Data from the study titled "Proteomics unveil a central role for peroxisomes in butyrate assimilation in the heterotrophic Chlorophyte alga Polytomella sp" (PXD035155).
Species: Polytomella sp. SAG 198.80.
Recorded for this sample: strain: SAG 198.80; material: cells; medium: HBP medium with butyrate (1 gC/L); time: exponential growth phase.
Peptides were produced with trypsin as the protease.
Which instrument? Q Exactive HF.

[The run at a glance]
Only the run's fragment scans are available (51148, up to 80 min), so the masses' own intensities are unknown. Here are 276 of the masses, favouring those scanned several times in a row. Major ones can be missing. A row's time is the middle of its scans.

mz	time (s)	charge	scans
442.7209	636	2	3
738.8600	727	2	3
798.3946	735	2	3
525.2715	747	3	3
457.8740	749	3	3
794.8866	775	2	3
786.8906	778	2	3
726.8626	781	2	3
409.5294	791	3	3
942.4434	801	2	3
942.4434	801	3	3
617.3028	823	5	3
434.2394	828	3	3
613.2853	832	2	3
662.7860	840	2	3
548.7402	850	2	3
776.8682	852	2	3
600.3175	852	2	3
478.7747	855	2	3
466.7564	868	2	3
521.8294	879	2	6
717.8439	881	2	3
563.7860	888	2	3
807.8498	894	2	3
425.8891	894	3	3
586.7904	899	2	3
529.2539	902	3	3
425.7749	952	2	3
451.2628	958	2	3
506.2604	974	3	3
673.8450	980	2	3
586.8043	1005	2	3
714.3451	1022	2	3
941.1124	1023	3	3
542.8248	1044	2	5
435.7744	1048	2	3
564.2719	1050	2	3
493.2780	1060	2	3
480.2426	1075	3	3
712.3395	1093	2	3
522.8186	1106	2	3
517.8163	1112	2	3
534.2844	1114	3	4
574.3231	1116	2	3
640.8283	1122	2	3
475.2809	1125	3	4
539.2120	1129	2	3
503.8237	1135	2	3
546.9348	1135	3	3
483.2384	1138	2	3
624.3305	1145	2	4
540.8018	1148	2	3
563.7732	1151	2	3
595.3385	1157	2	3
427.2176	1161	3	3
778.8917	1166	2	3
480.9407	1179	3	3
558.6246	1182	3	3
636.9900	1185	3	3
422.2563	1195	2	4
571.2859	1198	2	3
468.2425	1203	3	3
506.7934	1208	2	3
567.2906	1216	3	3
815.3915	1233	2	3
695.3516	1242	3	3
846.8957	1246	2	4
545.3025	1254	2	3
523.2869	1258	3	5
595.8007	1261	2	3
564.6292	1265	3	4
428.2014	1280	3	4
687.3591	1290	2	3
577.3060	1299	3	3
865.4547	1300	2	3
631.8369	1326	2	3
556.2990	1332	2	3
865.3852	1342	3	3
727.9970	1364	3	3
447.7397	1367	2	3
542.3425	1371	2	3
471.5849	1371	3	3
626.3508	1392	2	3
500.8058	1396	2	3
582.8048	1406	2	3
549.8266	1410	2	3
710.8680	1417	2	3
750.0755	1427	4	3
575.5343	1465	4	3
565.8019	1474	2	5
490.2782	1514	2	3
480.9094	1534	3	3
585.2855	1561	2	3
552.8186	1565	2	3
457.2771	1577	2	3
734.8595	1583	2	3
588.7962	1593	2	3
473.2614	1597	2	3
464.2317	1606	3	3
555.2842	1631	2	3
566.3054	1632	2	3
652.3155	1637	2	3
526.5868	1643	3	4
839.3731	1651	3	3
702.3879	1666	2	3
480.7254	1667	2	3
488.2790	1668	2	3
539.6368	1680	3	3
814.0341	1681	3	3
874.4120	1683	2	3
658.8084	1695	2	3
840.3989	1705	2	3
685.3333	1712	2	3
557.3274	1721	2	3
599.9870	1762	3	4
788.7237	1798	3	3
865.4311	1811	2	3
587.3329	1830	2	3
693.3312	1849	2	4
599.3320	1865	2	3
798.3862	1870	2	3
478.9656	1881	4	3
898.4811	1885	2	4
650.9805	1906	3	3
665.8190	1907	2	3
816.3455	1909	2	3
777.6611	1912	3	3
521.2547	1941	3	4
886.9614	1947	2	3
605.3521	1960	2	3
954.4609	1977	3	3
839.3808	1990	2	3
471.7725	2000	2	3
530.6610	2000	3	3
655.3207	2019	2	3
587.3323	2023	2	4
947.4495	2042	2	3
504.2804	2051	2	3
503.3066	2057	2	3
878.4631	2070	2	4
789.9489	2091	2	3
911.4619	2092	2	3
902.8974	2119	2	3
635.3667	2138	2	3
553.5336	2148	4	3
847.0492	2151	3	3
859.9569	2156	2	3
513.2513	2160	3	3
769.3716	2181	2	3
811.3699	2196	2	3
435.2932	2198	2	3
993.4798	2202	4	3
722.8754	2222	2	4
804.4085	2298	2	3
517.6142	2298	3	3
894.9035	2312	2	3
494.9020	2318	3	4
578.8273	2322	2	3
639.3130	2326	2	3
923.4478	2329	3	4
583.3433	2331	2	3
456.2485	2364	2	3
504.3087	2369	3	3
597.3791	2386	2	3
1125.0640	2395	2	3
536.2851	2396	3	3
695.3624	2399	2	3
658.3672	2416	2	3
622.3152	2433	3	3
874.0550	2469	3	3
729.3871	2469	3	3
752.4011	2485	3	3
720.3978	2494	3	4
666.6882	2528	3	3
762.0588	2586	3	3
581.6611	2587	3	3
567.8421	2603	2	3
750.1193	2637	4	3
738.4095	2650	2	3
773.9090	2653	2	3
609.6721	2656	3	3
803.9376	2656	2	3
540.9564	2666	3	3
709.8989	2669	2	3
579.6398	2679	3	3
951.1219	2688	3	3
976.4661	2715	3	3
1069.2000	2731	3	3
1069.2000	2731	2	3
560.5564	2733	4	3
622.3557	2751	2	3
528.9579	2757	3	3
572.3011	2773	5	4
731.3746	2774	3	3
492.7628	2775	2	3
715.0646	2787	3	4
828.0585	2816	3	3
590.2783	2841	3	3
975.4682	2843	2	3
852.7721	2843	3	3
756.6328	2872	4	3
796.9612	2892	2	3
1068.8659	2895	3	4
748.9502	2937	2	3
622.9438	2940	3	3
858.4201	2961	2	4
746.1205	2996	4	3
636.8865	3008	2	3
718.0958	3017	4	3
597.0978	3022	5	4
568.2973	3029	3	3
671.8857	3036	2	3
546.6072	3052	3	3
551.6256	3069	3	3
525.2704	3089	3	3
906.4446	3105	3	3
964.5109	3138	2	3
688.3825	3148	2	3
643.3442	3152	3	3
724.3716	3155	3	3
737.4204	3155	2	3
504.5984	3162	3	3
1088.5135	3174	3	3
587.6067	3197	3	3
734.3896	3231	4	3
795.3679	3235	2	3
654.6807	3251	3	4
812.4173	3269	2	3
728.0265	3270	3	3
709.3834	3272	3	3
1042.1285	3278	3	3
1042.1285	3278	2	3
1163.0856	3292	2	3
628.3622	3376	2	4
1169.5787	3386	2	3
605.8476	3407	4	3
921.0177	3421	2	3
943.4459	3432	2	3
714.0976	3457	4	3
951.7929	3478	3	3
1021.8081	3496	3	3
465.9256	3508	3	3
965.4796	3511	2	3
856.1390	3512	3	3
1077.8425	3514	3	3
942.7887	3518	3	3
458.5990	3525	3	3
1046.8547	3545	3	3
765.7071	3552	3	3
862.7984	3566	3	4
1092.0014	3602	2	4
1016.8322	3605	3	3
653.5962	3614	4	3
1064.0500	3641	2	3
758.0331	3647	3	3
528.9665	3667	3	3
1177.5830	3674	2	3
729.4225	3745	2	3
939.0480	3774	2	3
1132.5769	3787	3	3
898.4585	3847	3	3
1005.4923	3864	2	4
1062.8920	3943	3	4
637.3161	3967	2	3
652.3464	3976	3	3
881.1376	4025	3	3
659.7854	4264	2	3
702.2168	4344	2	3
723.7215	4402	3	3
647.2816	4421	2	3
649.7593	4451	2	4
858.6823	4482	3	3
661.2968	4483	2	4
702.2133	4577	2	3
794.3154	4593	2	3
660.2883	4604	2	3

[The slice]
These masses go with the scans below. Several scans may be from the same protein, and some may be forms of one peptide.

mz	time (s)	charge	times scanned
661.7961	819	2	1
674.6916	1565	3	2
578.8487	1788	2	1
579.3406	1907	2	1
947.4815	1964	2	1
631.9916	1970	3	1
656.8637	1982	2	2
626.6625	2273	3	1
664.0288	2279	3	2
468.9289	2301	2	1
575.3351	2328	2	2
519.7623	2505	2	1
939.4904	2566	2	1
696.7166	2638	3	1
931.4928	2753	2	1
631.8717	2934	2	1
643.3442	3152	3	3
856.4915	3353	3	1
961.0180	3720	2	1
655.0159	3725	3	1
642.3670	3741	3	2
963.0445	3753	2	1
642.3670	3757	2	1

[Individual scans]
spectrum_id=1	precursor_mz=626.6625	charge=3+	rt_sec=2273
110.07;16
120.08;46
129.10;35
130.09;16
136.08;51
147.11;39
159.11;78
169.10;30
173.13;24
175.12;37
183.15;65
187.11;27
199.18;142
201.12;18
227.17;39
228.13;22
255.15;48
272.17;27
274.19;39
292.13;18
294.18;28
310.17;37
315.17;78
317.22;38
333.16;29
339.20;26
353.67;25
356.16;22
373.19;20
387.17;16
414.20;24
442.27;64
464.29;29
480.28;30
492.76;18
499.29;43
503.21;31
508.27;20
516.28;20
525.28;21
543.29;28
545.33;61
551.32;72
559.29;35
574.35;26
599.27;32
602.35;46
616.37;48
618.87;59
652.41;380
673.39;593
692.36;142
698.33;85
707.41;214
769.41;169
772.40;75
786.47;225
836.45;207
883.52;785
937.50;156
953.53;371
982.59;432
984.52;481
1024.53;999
Peak assignments:
y1	147.11
y3	317.22
y3^2+	159.11
y5	545.33
y6	616.37
y7	673.39
y8	786.47
y9	883.52
y9^2+	442.27
b2	187.11
b3	315.17
b5	559.29
y1-18	129.10
y1-17	130.09
b2-18	169.10
GAV internal	228.13
PIGA internal	339.20
QMI internal	373.19
Candidate: SVQMIM[Oxidation]TSTPIGAVEGLK
Confidence in the match: 95%
Protein: 3-hydroxyacyl-CoA dehydrogenase (PPAR00522_LOCUS4198, A0A7S0UTE4, Polytomella parva)

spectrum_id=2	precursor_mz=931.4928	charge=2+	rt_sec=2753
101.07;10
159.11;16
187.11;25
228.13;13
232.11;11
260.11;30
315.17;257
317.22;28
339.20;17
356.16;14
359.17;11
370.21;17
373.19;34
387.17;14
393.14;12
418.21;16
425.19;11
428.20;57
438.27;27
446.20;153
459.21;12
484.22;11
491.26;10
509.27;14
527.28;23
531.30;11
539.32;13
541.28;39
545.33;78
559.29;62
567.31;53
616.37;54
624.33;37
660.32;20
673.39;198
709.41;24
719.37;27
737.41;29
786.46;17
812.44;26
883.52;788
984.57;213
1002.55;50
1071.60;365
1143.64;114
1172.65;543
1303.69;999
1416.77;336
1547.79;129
Compared with scan 1, the neutral mass is about 15.99 Da lighter. The peaks in common include scan 1's b3, b5, y3, y5, y6, y7, y8 and y9.
Peak assignments:
y3	317.22
y5	545.33
y6	616.37
y7	673.39
y8	786.46
y9	883.52
y10	984.57
y11	1071.60
y12	1172.65
y13	1303.69
y14	1416.77
b2	187.11
b3	315.17
b4	446.20
b5	559.29
b5-18	541.28
a2	159.11
a4	418.21
a5	531.30
VQ internal	228.13
QM-28 internal	232.11
QM internal	260.11
PIGA internal	339.20
VQM internal	359.17
QMI internal	373.19
PIGAV internal	438.27
PIGAVE internal	567.31
Imm-Q	101.07
Candidate: SVQMIMTSTPIGAVEGLK
Confidence in the match: 99%
Protein: 3-hydroxyacyl-CoA dehydrogenase (PPAR00522_LOCUS4198, A0A7S0UTE4, Polytomella parva)

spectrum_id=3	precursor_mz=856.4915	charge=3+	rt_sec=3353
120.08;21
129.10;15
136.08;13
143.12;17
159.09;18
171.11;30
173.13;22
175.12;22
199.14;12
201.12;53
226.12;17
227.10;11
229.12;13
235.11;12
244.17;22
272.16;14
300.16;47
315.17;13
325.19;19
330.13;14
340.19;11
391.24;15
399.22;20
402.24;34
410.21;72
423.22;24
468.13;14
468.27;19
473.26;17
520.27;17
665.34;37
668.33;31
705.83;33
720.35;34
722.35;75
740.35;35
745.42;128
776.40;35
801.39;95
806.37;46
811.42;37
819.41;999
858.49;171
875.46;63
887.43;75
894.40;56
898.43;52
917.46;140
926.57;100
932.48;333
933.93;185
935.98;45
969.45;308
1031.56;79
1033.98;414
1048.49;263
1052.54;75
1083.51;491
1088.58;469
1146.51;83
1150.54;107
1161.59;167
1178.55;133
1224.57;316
Peak assignments:
y1	175.12
y6	665.34
y7	722.35
y8	819.41
y8^2+	410.21
y9	932.48
y10	1031.56
y11	1088.58
b2	171.11
b3	272.16
b10	926.57
y8-18	801.39
b4-18	325.19
a2	143.12
a3	244.17
ATAA internal	315.17
LPE internal	340.19
Imm-F	120.08
Candidate: VATAATKLGLPELTLGVLPGFGGTQR
Confidence in the match: 90%
Protein: 3-hydroxyacyl-CoA dehydrogenase (PPAR00522_LOCUS4198, A0A7S0UTE4, Polytomella parva)

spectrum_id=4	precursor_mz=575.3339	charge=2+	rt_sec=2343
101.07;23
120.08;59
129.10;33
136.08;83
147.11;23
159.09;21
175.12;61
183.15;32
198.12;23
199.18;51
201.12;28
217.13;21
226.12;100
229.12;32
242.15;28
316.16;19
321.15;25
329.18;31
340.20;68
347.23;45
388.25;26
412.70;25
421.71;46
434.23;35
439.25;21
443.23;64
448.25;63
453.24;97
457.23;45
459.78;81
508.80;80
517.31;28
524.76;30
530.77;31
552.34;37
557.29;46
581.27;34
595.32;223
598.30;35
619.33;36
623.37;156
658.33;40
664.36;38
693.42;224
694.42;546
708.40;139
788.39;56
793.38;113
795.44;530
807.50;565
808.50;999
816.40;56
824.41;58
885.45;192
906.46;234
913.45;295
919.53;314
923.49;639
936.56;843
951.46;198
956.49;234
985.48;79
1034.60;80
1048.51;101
Peak assignments:
y1	175.12
y4	448.25
y5	595.32
y6	708.40
y7	795.44
y8	923.49
y8-17	906.46
y8-18^2+	453.24
a2	199.18
LQS internal	329.18
Imm-Q	101.07
Imm-F	120.08
Candidate: LLQSLFSVSR
Confidence in the match: 99%
Protein: 3-hydroxyacyl-CoA dehydrogenase (PPAR00522_LOCUS4198, A0A7S0UTE4, Polytomella parva)

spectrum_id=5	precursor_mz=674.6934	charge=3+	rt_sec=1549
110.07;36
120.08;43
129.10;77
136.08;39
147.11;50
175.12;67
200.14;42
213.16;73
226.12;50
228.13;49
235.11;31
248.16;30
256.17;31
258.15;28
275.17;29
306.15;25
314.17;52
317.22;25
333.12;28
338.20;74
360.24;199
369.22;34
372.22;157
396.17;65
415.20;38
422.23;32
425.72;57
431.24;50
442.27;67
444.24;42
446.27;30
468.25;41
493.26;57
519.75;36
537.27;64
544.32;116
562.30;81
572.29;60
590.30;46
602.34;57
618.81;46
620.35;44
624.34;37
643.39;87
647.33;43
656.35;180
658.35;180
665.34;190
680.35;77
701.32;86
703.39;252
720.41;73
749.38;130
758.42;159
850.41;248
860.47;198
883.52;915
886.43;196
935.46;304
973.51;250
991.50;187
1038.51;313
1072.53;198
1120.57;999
Against scan 1, the neutral mass is about 144.09 Da heavier. Shared peaks include scan 1's y1, y3, y9 and y9^2+. Shifted by that mass: that scan's b5 to 703.39 (b6 here).
Peak assignments:
y1	147.11
y3	317.22
y4	446.27
y9	883.52
y9^2+	442.27
b5	590.30
b6	703.39
b7	850.41
b7^2+	425.72
b9	1038.51
b9^2+	519.75
b11^2+	618.81
y1-18	129.10
b5-18	572.29
GAV internal	228.13
Candidate: KSVQM[Oxidation]IM[Oxidation]TSTPIGAVEGLK
Confidence in the match: 99%
Protein: 3-hydroxyacyl-CoA dehydrogenase (PPAR00522_LOCUS4198, A0A7S0UTE4, Polytomella parva)

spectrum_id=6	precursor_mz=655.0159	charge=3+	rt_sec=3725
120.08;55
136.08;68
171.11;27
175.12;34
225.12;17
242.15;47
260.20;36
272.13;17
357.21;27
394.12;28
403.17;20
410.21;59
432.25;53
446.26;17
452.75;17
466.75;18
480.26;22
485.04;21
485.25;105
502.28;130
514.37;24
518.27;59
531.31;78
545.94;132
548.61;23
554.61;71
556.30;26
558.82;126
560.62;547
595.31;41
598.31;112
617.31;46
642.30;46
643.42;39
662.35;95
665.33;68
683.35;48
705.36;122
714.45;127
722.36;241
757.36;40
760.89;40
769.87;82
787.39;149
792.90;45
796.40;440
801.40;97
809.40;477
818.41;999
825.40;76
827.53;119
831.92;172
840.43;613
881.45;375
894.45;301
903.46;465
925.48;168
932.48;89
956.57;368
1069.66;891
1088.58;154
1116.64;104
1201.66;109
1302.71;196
Relative to scan 3, this peptide measures about 604.43 Da lighter. Shared peaks include that scan's y1, y6, y7, y8^2+ and y11.
Peak assignments:
y1	175.12
y5	518.27
y6	665.33
y7	722.36
y8^2+	410.21
y9^2+	466.75
y11	1088.58
y12	1201.66
y13	1302.71
y16^2+	840.43
y16^3+	560.62
y17^3+	598.31
y18^2+	925.48
y18^3+	617.31
b2	171.11
b9	932.48
y8-18	801.40
y16-17^2+	831.92
Imm-F	120.08
Candidate: LGLPELTLGVLPGFGGTQR with a calcium ion in place of two protons (+37.947 Da); the site is not settled
Confidence in the match: 90%
Protein: 3-hydroxyacyl-CoA dehydrogenase (PPAR00522_LOCUS4198, A0A7S0UTE4, Polytomella parva)

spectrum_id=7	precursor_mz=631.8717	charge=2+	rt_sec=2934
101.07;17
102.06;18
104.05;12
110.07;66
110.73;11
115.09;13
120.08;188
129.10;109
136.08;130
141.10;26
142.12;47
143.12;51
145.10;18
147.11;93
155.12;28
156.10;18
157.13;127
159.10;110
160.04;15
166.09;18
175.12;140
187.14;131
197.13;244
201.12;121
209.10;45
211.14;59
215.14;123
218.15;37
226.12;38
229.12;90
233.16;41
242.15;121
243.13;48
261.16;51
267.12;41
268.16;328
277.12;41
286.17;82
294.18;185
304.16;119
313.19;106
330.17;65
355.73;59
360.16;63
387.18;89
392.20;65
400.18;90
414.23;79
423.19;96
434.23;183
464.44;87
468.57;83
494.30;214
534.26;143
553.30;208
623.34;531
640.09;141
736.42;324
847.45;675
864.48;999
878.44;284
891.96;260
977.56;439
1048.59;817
Peak assignments:
y1	147.11
y2	294.18
y4	494.30
y5	623.34
y6	736.42
y7	864.48
y8	977.56
y9	1048.59
b2	215.14
b3	286.17
y1-18	129.10
y7-17	847.45
b2-18	197.13
b3-18	268.16
a2	187.14
SI internal	201.12
IF-28 internal	233.16
IQ internal	242.15
IE internal	243.13
IF internal	261.16
AIQ internal	313.19
Imm-Q	101.07
Imm-E	102.06
Imm-F	120.08
Candidate: LTAIQIESIFK
Confidence in the match: 99%
Protein: Uncharacterized protein (PPAR00522_LOCUS7560, A0A7S0UX95, Polytomella parva)

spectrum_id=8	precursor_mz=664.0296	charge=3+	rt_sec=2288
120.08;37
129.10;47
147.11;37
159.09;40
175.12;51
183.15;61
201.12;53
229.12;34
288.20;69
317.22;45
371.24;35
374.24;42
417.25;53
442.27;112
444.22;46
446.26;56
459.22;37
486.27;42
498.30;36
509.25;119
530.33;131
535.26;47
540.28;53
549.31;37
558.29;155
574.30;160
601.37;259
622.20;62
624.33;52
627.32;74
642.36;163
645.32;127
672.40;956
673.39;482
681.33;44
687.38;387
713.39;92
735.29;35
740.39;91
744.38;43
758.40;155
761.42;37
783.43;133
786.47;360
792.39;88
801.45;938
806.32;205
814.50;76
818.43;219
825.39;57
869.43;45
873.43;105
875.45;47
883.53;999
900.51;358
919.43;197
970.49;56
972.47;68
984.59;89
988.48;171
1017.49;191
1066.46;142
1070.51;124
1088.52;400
Against scan 5, this peptide measures about 31.99 Da lighter. Recurring here: that scan's y1, y3, y4, y9 and y9^2+. Shifted by that mass: scan 5's b7 to 818.43.
Peak assignments:
y1	147.11
y3	317.22
y4	446.26
y7	673.39
y8	786.47
y9	883.53
y9^2+	442.27
y10	984.59
b5	574.30
b6	687.38
b7	818.43
y1-18	129.10
b9-18	988.48
Candidate: KSVQMIMTSTPIGAVEGLK
Confidence in the match: 99%
Protein: 3-hydroxyacyl-CoA dehydrogenase (PPAR00522_LOCUS4198, A0A7S0UTE4, Polytomella parva)

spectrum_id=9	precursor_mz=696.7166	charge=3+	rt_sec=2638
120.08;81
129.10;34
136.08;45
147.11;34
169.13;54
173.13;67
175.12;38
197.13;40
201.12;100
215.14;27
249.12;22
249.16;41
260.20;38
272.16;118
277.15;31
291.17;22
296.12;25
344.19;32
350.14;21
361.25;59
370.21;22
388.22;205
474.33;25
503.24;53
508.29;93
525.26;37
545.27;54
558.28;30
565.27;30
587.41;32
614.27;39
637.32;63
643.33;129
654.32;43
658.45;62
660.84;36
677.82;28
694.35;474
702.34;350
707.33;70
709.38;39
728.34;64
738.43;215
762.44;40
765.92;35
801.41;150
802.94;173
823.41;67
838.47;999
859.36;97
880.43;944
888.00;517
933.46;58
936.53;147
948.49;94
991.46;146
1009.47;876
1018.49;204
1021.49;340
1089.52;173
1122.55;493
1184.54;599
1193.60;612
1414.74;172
Peak assignments:
y1	147.11
y2	260.20
y3	361.25
y4	474.33
y5	587.41
y6	658.45
y13^2+	738.43
y14^2+	802.94
y15^2+	838.47
y16^2+	888.00
y17^2+	936.53
y1-18	129.10
b3-18	296.12
b13-17^2+	707.33
Imm-Y	136.08
Candidate: [Acetyl]-SSPVAEYRVENGVAIITLK
Confidence in the match: 99%
Protein: 3-hydroxyacyl-CoA dehydrogenase (PPAR00522_LOCUS4198, A0A7S0UTE4, Polytomella parva)

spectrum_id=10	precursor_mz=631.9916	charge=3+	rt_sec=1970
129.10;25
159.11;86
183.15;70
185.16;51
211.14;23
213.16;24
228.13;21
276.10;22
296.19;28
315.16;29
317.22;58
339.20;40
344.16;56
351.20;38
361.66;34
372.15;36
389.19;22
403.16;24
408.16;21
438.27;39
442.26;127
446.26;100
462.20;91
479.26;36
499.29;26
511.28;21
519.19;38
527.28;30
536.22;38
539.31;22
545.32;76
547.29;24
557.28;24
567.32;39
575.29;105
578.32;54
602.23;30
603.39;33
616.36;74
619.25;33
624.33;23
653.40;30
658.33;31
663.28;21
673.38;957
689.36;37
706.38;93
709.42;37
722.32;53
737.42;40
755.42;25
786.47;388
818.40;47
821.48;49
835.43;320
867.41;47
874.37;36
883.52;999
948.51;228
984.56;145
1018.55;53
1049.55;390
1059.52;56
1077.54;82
Compared with scan 1, the neutral mass is about 15.99 Da heavier. Recurring here: that scan's y3, y3^2+, y5, y6, y7, y8, y9 and y9^2+. Shifted by that mass: scan 1's b5 to 575.29.
Peak assignments:
y3	317.22
y3^2+	159.11
y4	446.26
y5	545.32
y6	616.36
y7	673.38
y8	786.47
y9	883.52
y9^2+	442.26
y10	984.56
b3	315.16
b4	462.20
b5	575.29
b6	722.32
y1-18	129.10
b5-64	511.28
b5-18	557.28
a5	547.29
PI-28 internal	183.15
PI internal	211.14
VQ internal	228.13
QM[Oxidation] internal	276.10
PIGA internal	339.20
QM[Oxidation]I internal	389.19
M[Oxidation]IM[Oxidation] internal	408.16
PIGAV internal	438.27
QM[Oxidation]IM[Oxidation] internal	536.22
PIGAVE internal	567.32
Candidate: SVQM[Oxidation]IM[Oxidation]TSTPIGAVEGLK
Confidence in the match: 99%
Protein: 3-hydroxyacyl-CoA dehydrogenase (PPAR00522_LOCUS4198, A0A7S0UTE4, Polytomella parva)

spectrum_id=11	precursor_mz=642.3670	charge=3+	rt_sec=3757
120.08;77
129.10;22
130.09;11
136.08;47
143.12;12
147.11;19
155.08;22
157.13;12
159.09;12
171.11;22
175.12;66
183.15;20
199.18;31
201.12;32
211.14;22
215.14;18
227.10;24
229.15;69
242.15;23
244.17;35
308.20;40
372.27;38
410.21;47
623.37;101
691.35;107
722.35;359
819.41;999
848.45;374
Relative to scan 6, the neutral mass is about 37.95 Da lighter. Recurring here: that scan's b2, y1, y7 and y8^2+.
Peak assignments:
y1	175.12
y7	722.35
y8	819.41
y8^2+	410.21
b2	171.11
b6	623.37
a2	143.12
PG internal	155.08
LP-28 internal	183.15
LP internal	211.14
LT internal	215.14
PE internal	227.10
Imm-F	120.08
Candidate: LGLPELTLGVLPGFGGTQR
Confidence in the match: 90%
Protein: 3-hydroxyacyl-CoA dehydrogenase (PPAR00522_LOCUS4198, A0A7S0UTE4, Polytomella parva)

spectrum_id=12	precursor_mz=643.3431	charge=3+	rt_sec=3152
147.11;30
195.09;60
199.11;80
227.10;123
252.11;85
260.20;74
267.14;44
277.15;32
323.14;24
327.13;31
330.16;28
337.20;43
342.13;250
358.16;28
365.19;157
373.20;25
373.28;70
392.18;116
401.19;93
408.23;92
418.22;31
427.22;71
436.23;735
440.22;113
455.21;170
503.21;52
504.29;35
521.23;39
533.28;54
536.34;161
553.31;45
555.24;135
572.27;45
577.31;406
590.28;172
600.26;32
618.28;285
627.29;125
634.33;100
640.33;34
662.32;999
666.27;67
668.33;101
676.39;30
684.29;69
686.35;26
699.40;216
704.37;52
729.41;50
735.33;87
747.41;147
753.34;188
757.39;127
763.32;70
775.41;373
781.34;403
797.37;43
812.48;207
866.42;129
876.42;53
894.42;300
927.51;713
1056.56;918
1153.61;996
Peak assignments: no ion series assigned
Candidate: unidentified

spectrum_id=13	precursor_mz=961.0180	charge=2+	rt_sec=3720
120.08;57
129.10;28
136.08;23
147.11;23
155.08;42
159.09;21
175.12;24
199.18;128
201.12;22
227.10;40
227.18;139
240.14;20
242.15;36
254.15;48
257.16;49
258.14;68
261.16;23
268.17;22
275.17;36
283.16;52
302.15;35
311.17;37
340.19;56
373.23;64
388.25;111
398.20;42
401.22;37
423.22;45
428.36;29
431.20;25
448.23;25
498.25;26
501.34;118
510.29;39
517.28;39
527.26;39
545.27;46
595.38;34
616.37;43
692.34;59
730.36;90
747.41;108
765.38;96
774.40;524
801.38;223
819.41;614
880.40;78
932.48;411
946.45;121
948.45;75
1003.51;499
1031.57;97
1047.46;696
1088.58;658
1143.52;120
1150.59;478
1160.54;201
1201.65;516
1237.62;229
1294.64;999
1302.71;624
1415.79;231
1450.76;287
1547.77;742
Peak assignments:
y1	147.11
y2	275.17
y3	388.25
y4	501.34
y5	616.37
y6	747.41
y9	1003.51
y10	1150.59
y11	1237.62
y12	1294.64
y14	1450.76
y15	1547.77
y15^2+	774.40
b2	227.18
y1-18	129.10
y2-18	257.16
y2-17	258.14
y15-18^2+	765.38
a2	199.18
PG internal	155.08
LQ internal	242.15
PGV internal	254.15
IF internal	261.16
FPG internal	302.15
PGVG internal	311.17
PGVGS internal	398.20
FPGV internal	401.22
PGVGSF internal	545.27
Imm-F	120.08
Candidate: LIFPGVGSFGQAMDILQK
Confidence in the match: 99%
Protein: Imidazole glycerol phosphate synthase hisHF (PPAR00522_LOCUS16268, A0A7S0V8H8, Polytomella parva)

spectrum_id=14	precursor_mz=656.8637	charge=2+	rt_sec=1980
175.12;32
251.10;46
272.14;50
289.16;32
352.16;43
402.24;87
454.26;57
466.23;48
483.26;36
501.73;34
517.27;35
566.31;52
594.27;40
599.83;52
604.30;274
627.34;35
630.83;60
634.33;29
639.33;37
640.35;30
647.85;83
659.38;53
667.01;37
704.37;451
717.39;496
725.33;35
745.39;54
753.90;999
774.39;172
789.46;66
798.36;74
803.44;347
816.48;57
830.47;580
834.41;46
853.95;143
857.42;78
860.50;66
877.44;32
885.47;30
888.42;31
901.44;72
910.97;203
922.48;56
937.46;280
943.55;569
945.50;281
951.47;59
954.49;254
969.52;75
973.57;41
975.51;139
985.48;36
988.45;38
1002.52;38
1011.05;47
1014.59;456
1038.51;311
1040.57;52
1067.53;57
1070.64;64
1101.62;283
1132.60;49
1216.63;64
Peak assignments:
y1	175.12
y4	402.24
y5	517.27
y6	604.30
y7	717.39
y8	830.47
y9	943.55
y10	1014.59
y11	1101.62
b5	483.26
b4-18	352.16
b5-17	466.23
prec-18^2+	647.85
Candidate: NPSALLLSDVGAR
Confidence in the match: 99%
Protein: Imidazole glycerol phosphate synthase hisHF (PPAR00522_LOCUS16268, A0A7S0V8H8, Polytomella parva)

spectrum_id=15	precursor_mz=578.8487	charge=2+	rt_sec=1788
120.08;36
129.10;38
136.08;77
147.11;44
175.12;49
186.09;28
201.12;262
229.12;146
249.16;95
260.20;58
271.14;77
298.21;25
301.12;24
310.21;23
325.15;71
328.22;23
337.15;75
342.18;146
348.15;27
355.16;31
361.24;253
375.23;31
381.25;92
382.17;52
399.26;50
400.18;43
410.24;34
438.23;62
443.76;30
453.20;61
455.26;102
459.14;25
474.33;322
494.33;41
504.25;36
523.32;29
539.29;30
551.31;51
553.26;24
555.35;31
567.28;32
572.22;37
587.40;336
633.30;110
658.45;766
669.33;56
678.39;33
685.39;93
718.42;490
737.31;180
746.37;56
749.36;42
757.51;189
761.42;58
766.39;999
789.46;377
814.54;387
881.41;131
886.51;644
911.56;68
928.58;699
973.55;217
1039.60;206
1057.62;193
Against scan 9, the neutral mass is about 931.45 Da lighter. The peaks in common include that scan's y1, y2, y3, y4 and y6.
Peak assignments:
y1	147.11
y2	260.20
y3	361.24
y4	474.33
y6	658.45
y7	757.51
y8	814.54
y9	928.58
y10	1057.62
b2	229.12
b4	400.18
y1-18	129.10
y8-17^2+	399.26
b3-18	325.15
b4-18	382.17
b6-17	553.26
a2	201.12
NGV internal	271.14
AII internal	298.21
ENG internal	301.12
IIT-18 internal	310.21
IIT internal	328.22
NGVA internal	342.18
Candidate: VENGVAIITLK
Confidence in the match: 99%
Protein: 3-hydroxyacyl-CoA dehydrogenase (PPAR00522_LOCUS4198, A0A7S0UTE4, Polytomella parva)
Probably co-isolated: ANSPAMLVLSR (2+, m/z 579.82): y1 175.12, b2 186.09, y3 375.23, y6 718.42, y7 789.46, y8 886.51, y9 973.55

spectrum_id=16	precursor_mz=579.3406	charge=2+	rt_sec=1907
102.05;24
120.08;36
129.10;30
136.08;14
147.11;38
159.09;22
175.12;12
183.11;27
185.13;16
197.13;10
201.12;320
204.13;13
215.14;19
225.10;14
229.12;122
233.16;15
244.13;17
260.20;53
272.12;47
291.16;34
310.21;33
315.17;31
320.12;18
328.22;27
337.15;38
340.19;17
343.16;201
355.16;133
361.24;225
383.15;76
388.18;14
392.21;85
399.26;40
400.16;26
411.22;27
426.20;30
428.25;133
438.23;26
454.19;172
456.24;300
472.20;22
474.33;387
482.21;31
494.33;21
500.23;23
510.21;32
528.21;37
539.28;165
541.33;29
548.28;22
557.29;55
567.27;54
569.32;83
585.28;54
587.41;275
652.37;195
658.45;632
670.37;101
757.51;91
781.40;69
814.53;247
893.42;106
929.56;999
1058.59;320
Relative to scan 15, the neutral mass is about 0.98 Da heavier. Shared peaks include scan 15's b2, y1, y2, y3, y4, y6, y7 and y8. Moved by the same mass: that scan's y9 to 929.56, y10 to 1058.59.
Peak assignments:
y1	147.11
y2	260.20
y3	361.24
y4	474.33
y5	587.41
y6	658.45
y7	757.51
y8	814.53
y9	929.56
y10	1058.59
b2	229.12
b5	500.23
y1-18	129.10
y8-17^2+	399.26
b4-18	383.15
a2	201.12
AI internal	185.13
IT-18 internal	197.13
IT internal	215.14
N[Deamidated]GV internal	272.12
N[Deamidated]GVA internal	343.16
Imm-E	102.05
Candidate: VEN[Deamidated]GVAIITLK
Confidence in the match: 99%
Protein: 3-hydroxyacyl-CoA dehydrogenase (PPAR00522_LOCUS4198, A0A7S0UTE4, Polytomella parva)

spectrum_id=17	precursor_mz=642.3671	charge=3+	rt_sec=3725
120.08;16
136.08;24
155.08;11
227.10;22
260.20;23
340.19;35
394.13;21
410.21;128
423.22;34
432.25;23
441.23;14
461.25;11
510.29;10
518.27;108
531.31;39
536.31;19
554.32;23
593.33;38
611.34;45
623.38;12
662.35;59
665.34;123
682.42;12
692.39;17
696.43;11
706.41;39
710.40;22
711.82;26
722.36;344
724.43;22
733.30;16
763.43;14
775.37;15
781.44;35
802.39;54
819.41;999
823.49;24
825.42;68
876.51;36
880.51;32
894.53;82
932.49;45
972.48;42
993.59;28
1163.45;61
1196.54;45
The same precursor as scan 11. The peaks in common include scan 11's b6, y7, y8 and y8^2+.
Peak assignments:
y4	461.25
y5	518.27
y6	665.34
y7	722.36
y8	819.41
y8^2+	410.21
y9	932.49
b5	510.29
b6	623.38
b7	724.43
b9	894.53
b10	993.59
y8-17	802.39
b7-18	706.41
b9-18	876.51
a7	696.43
PG internal	155.08
PE internal	227.10
LPE internal	340.19
PELT internal	441.23
PELTL internal	554.32
PELTLG internal	611.34
Imm-F	120.08
Candidate: LGLPELTLGVLPGFGGTQR
Confidence in the match: 98%
Protein: 3-hydroxyacyl-CoA dehydrogenase (PPAR00522_LOCUS4198, A0A7S0UTE4, Polytomella parva)

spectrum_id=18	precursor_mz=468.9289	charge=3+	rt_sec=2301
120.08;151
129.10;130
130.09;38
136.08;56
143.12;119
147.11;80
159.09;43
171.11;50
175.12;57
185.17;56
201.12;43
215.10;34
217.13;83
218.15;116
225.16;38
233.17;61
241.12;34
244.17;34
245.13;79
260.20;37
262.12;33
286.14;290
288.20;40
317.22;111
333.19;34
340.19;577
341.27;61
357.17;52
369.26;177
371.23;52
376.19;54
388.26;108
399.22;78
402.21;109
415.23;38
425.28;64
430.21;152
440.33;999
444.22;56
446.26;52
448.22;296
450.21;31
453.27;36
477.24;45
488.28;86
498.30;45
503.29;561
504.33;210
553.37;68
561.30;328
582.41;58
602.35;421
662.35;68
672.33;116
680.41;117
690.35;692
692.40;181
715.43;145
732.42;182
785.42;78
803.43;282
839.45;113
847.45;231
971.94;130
Peak assignments:
y1	147.11
y2	218.15
y3	317.22
y4	388.26
y5	503.29
y6	602.35
y7	715.43
b3	333.19
b4	448.22
b5	561.30
b6	690.35
b7	803.43
b7^2+	402.21
y1-18	129.10
y1-17	130.09
y2-17	201.12
y4-17	371.23
b4-18	430.21
b6-18	672.33
b7-18	785.42
a6	662.35
AV-28 internal	143.12
AV internal	171.11
VD internal	215.10
VDA internal	286.14
FDL internal	376.19
Imm-F	120.08
Candidate: KGFDLELVDAVAK
Confidence in the match: 99%
Protein: Imidazole glycerol phosphate synthase hisHF (PPAR00522_LOCUS16268, A0A7S0V8H8, Polytomella parva)

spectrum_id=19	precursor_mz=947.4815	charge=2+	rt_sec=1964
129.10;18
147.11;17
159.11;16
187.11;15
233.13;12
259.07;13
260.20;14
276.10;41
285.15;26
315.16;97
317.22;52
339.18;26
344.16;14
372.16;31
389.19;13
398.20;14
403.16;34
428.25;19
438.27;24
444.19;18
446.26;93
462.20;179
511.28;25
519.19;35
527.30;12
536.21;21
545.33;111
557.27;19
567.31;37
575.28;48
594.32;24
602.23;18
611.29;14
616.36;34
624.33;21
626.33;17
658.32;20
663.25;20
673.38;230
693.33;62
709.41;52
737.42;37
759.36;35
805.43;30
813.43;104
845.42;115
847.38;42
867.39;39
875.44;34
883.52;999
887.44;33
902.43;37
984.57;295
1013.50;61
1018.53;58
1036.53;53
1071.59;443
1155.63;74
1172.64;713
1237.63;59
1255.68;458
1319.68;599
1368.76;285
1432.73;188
The same neutral mass as scan 10, at another charge and at about the same time. The peaks in common include scan 10's b5, y3, y4, y5, y6, y7, y9 and y10.
Peak assignments:
y1	147.11
y2	260.20
y3	317.22
y4	446.26
y5	545.33
y6	616.36
y7	673.38
y9	883.52
y10	984.57
y11	1071.59
y12	1172.64
y13	1319.68
b2	187.11
b3	315.16
b4	462.20
b5	575.28
y1-18	129.10
y4-18	428.25
y11-18^2+	527.30
y12-17	1155.63
y13-64	1255.68
y14-64	1368.76
b4-64	398.20
b4-18	444.19
b5-64	511.28
b5-18	557.27
b6-64	658.32
a2	159.11
QM[Oxidation] internal	276.10
QM[Oxidation]I internal	389.19
PIGAV internal	438.27
PIGAVE internal	567.31
Candidate: SVQM[Oxidation]IM[Oxidation]TSTPIGAVEGLK
Confidence in the match: 99%
Protein: 3-hydroxyacyl-CoA dehydrogenase (PPAR00522_LOCUS4198, A0A7S0UTE4, Polytomella parva)

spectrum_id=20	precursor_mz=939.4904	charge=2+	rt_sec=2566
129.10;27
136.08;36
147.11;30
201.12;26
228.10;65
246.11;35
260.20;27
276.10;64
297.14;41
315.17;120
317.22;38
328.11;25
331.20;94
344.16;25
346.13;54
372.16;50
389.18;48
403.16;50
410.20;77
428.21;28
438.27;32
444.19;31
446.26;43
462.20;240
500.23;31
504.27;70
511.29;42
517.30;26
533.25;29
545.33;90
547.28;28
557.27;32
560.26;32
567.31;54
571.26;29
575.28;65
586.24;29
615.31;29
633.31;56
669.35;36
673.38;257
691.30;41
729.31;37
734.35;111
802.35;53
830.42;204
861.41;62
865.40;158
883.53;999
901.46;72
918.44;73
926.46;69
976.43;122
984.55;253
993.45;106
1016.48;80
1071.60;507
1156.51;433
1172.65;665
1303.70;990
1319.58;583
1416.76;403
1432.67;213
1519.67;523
The same neutral mass as scan 1, in a different charge state, but 5 min later. A modification may sit on another residue here, which would move the fragments between the two sites. Recurring here: scan 1's b3, y1, y3, y5, y7 and y9.
Peak assignments:
y1	147.11
y2	260.20
y3	317.22
y4	446.26
y5	545.33
y7	673.38
y9	883.53
y11	1071.60
y12	1172.65
y13	1303.70
y14	1416.76
b3	315.17
b4	462.20
b5	575.28
y1-18	129.10
b4-18	444.19
b5-64	511.29
b5-18	557.27
QM[Oxidation] internal	276.10
QM[Oxidation]I internal	389.18
PIGAV internal	438.27
PIGAVE internal	567.31
Candidate: SVQM[Oxidation]IMTSTPIGAVEGLK
Confidence in the match: 99%
Protein: 3-hydroxyacyl-CoA dehydrogenase (PPAR00522_LOCUS4198, A0A7S0UTE4, Polytomella parva)
Probably co-isolated: STGISLYYQMTEEDLK (2+, m/z 939.45): b3 246.11, y4 504.27, y6 734.35, y7 865.40, y8 993.45, y9 1156.51, y10 1319.58, y11 1432.67

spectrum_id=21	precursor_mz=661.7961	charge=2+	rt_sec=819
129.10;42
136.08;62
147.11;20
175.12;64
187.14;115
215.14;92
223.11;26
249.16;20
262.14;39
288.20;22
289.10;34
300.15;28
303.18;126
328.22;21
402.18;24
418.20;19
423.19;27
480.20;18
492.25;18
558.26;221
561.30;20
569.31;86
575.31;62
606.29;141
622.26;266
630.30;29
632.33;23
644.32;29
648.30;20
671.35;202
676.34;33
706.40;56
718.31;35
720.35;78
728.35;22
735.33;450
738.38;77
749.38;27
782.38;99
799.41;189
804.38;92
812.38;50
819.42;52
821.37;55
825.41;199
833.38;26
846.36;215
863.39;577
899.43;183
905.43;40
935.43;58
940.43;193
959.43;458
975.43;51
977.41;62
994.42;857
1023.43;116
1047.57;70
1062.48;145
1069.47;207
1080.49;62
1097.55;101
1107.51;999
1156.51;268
Peak assignments:
y1	175.12
y5	575.31
y6	738.38
y7	825.41
y8	940.43
y9	1069.47
y10	1156.51
a2	223.11
Imm-Y	136.08
Candidate: YSEDSYTEAVR picked at isotope +3
Confidence in the match: 90%
Protein: Uncharacterized protein (PPAR00522_LOCUS7560, A0A7S0UX95, Polytomella parva)

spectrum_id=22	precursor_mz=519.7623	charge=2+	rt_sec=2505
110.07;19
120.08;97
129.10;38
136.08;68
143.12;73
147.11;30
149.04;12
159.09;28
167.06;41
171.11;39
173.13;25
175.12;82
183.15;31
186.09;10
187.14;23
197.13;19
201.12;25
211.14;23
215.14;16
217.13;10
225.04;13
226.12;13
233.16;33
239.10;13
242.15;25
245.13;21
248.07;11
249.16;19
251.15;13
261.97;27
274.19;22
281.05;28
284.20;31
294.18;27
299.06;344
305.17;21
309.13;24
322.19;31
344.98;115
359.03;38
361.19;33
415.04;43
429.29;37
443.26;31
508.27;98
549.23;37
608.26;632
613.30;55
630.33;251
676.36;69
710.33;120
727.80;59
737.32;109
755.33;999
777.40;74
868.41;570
Peak assignments:
y1	175.12
y2	361.19
y4	608.26
y5	755.33
y6	868.41
b2	171.11
b3	284.20
y5-18	737.32
a2	143.12
SC[Carbamidomethyl] internal	248.07
Imm-F	120.08
Imm-W	159.09
Candidate: GLLFSC[Carbamidomethyl]WR
Confidence in the match: 99%
Protein: C-CAP/cofactor C-like domain-containing protein (PPAR00522_LOCUS9913, A0A7S0UW29, Polytomella parva)

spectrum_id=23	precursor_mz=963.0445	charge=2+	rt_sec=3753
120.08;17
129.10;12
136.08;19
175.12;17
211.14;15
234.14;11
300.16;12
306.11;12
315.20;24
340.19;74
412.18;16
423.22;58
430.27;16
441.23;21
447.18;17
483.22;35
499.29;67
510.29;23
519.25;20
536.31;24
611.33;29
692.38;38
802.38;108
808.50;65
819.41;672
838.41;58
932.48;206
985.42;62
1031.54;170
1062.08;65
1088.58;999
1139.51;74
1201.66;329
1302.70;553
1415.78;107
The same neutral mass as scan 17, at another charge and at about the same time. Recurring here: that scan's b5, y8 and y9.
Peak assignments:
y1	175.12
y8	819.41
y9	932.48
y10	1031.54
y11	1088.58
y12	1201.66
y13	1302.70
y14	1415.78
b5	510.29
y8-17	802.38
LP internal	211.14
LPE internal	340.19
Imm-F	120.08
Candidate: LGLPELTLGVLPGFGGTQR
Confidence in the match: 90%
Protein: 3-hydroxyacyl-CoA dehydrogenase (PPAR00522_LOCUS4198, A0A7S0UTE4, Polytomella parva)

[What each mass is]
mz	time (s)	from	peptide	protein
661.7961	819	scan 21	YSEDSYTEAVR picked at isotope +3	Uncharacterized protein (A0A7S0UX95)
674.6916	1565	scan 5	KSVQM[Oxidation]IM[Oxidation]TSTPIGAVEGLK	3-hydroxyacyl-CoA dehydrogenase (A0A7S0UTE4)
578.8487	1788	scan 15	VENGVAIITLK	3-hydroxyacyl-CoA dehydrogenase (A0A7S0UTE4)
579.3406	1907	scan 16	VEN[Deamidated]GVAIITLK	3-hydroxyacyl-CoA dehydrogenase (A0A7S0UTE4)
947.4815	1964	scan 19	SVQM[Oxidation]IM[Oxidation]TSTPIGAVEGLK	3-hydroxyacyl-CoA dehydrogenase (A0A7S0UTE4)
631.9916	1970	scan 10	SVQM[Oxidation]IM[Oxidation]TSTPIGAVEGLK	3-hydroxyacyl-CoA dehydrogenase (A0A7S0UTE4)
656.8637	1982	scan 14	NPSALLLSDVGAR	Imidazole glycerol phosphate synthase hisHF (A0A7S0V8H8)
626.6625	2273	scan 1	SVQMIM[Oxidation]TSTPIGAVEGLK	3-hydroxyacyl-CoA dehydrogenase (A0A7S0UTE4)
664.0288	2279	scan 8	KSVQMIMTSTPIGAVEGLK	3-hydroxyacyl-CoA dehydrogenase (A0A7S0UTE4)
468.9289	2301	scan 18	KGFDLELVDAVAK	Imidazole glycerol phosphate synthase hisHF (A0A7S0V8H8)
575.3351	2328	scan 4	LLQSLFSVSR	3-hydroxyacyl-CoA dehydrogenase (A0A7S0UTE4)
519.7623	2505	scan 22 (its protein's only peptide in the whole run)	GLLFSC[Carbamidomethyl]WR	C-CAP/cofactor C-like domain-containing protein (A0A7S0UW29) (rests on one peptide)
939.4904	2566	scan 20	SVQM[Oxidation]IMTSTPIGAVEGLK	3-hydroxyacyl-CoA dehydrogenase (A0A7S0UTE4)
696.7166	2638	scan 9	[Acetyl]-SSPVAEYRVENGVAIITLK	3-hydroxyacyl-CoA dehydrogenase (A0A7S0UTE4)
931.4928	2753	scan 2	SVQMIMTSTPIGAVEGLK	3-hydroxyacyl-CoA dehydrogenase (A0A7S0UTE4)
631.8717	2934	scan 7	LTAIQIESIFK	Uncharacterized protein (A0A7S0UX95)
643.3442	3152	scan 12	no label	-
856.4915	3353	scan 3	VATAATKLGLPELTLGVLPGFGGTQR	3-hydroxyacyl-CoA dehydrogenase (A0A7S0UTE4)
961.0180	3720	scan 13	LIFPGVGSFGQAMDILQK	Imidazole glycerol phosphate synthase hisHF (A0A7S0V8H8)
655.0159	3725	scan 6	LGLPELTLGVLPGFGGTQR with a calcium ion in place of two protons (+37.947 Da) (unlocalised)	3-hydroxyacyl-CoA dehydrogenase (A0A7S0UTE4)
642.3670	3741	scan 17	LGLPELTLGVLPGFGGTQR	3-hydroxyacyl-CoA dehydrogenase (A0A7S0UTE4)
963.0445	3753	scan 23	LGLPELTLGVLPGFGGTQR	3-hydroxyacyl-CoA dehydrogenase (A0A7S0UTE4)
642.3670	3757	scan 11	LGLPELTLGVLPGFGGTQR	3-hydroxyacyl-CoA dehydrogenase (A0A7S0UTE4)

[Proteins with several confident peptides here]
- Scans 1, 2, 3, 4, 5, 6, 8, 9, 10, 11, 15, 16, 17, 19, 20 and 23: 7 peptides of 3-hydroxyacyl-CoA dehydrogenase (PPAR00522_LOCUS4198, A0A7S0UTE4, Polytomella parva). These scans cover residues 2-20, 31-40, 121-146 and 155-173 of its 747 residues.
- Scans 7 and 21: 2 peptides of Uncharacterized protein (PPAR00522_LOCUS7560, A0A7S0UX95, Polytomella parva). These scans cover residues 42-52 and 173-183 of its 524 residues.
- Scans 13, 14 and 18: 3 peptides of Imidazole glycerol phosphate synthase hisHF (PPAR00522_LOCUS16268, A0A7S0V8H8, Polytomella parva). These scans cover residues 81-98, 168-180 and 507-519 of its 580 residues.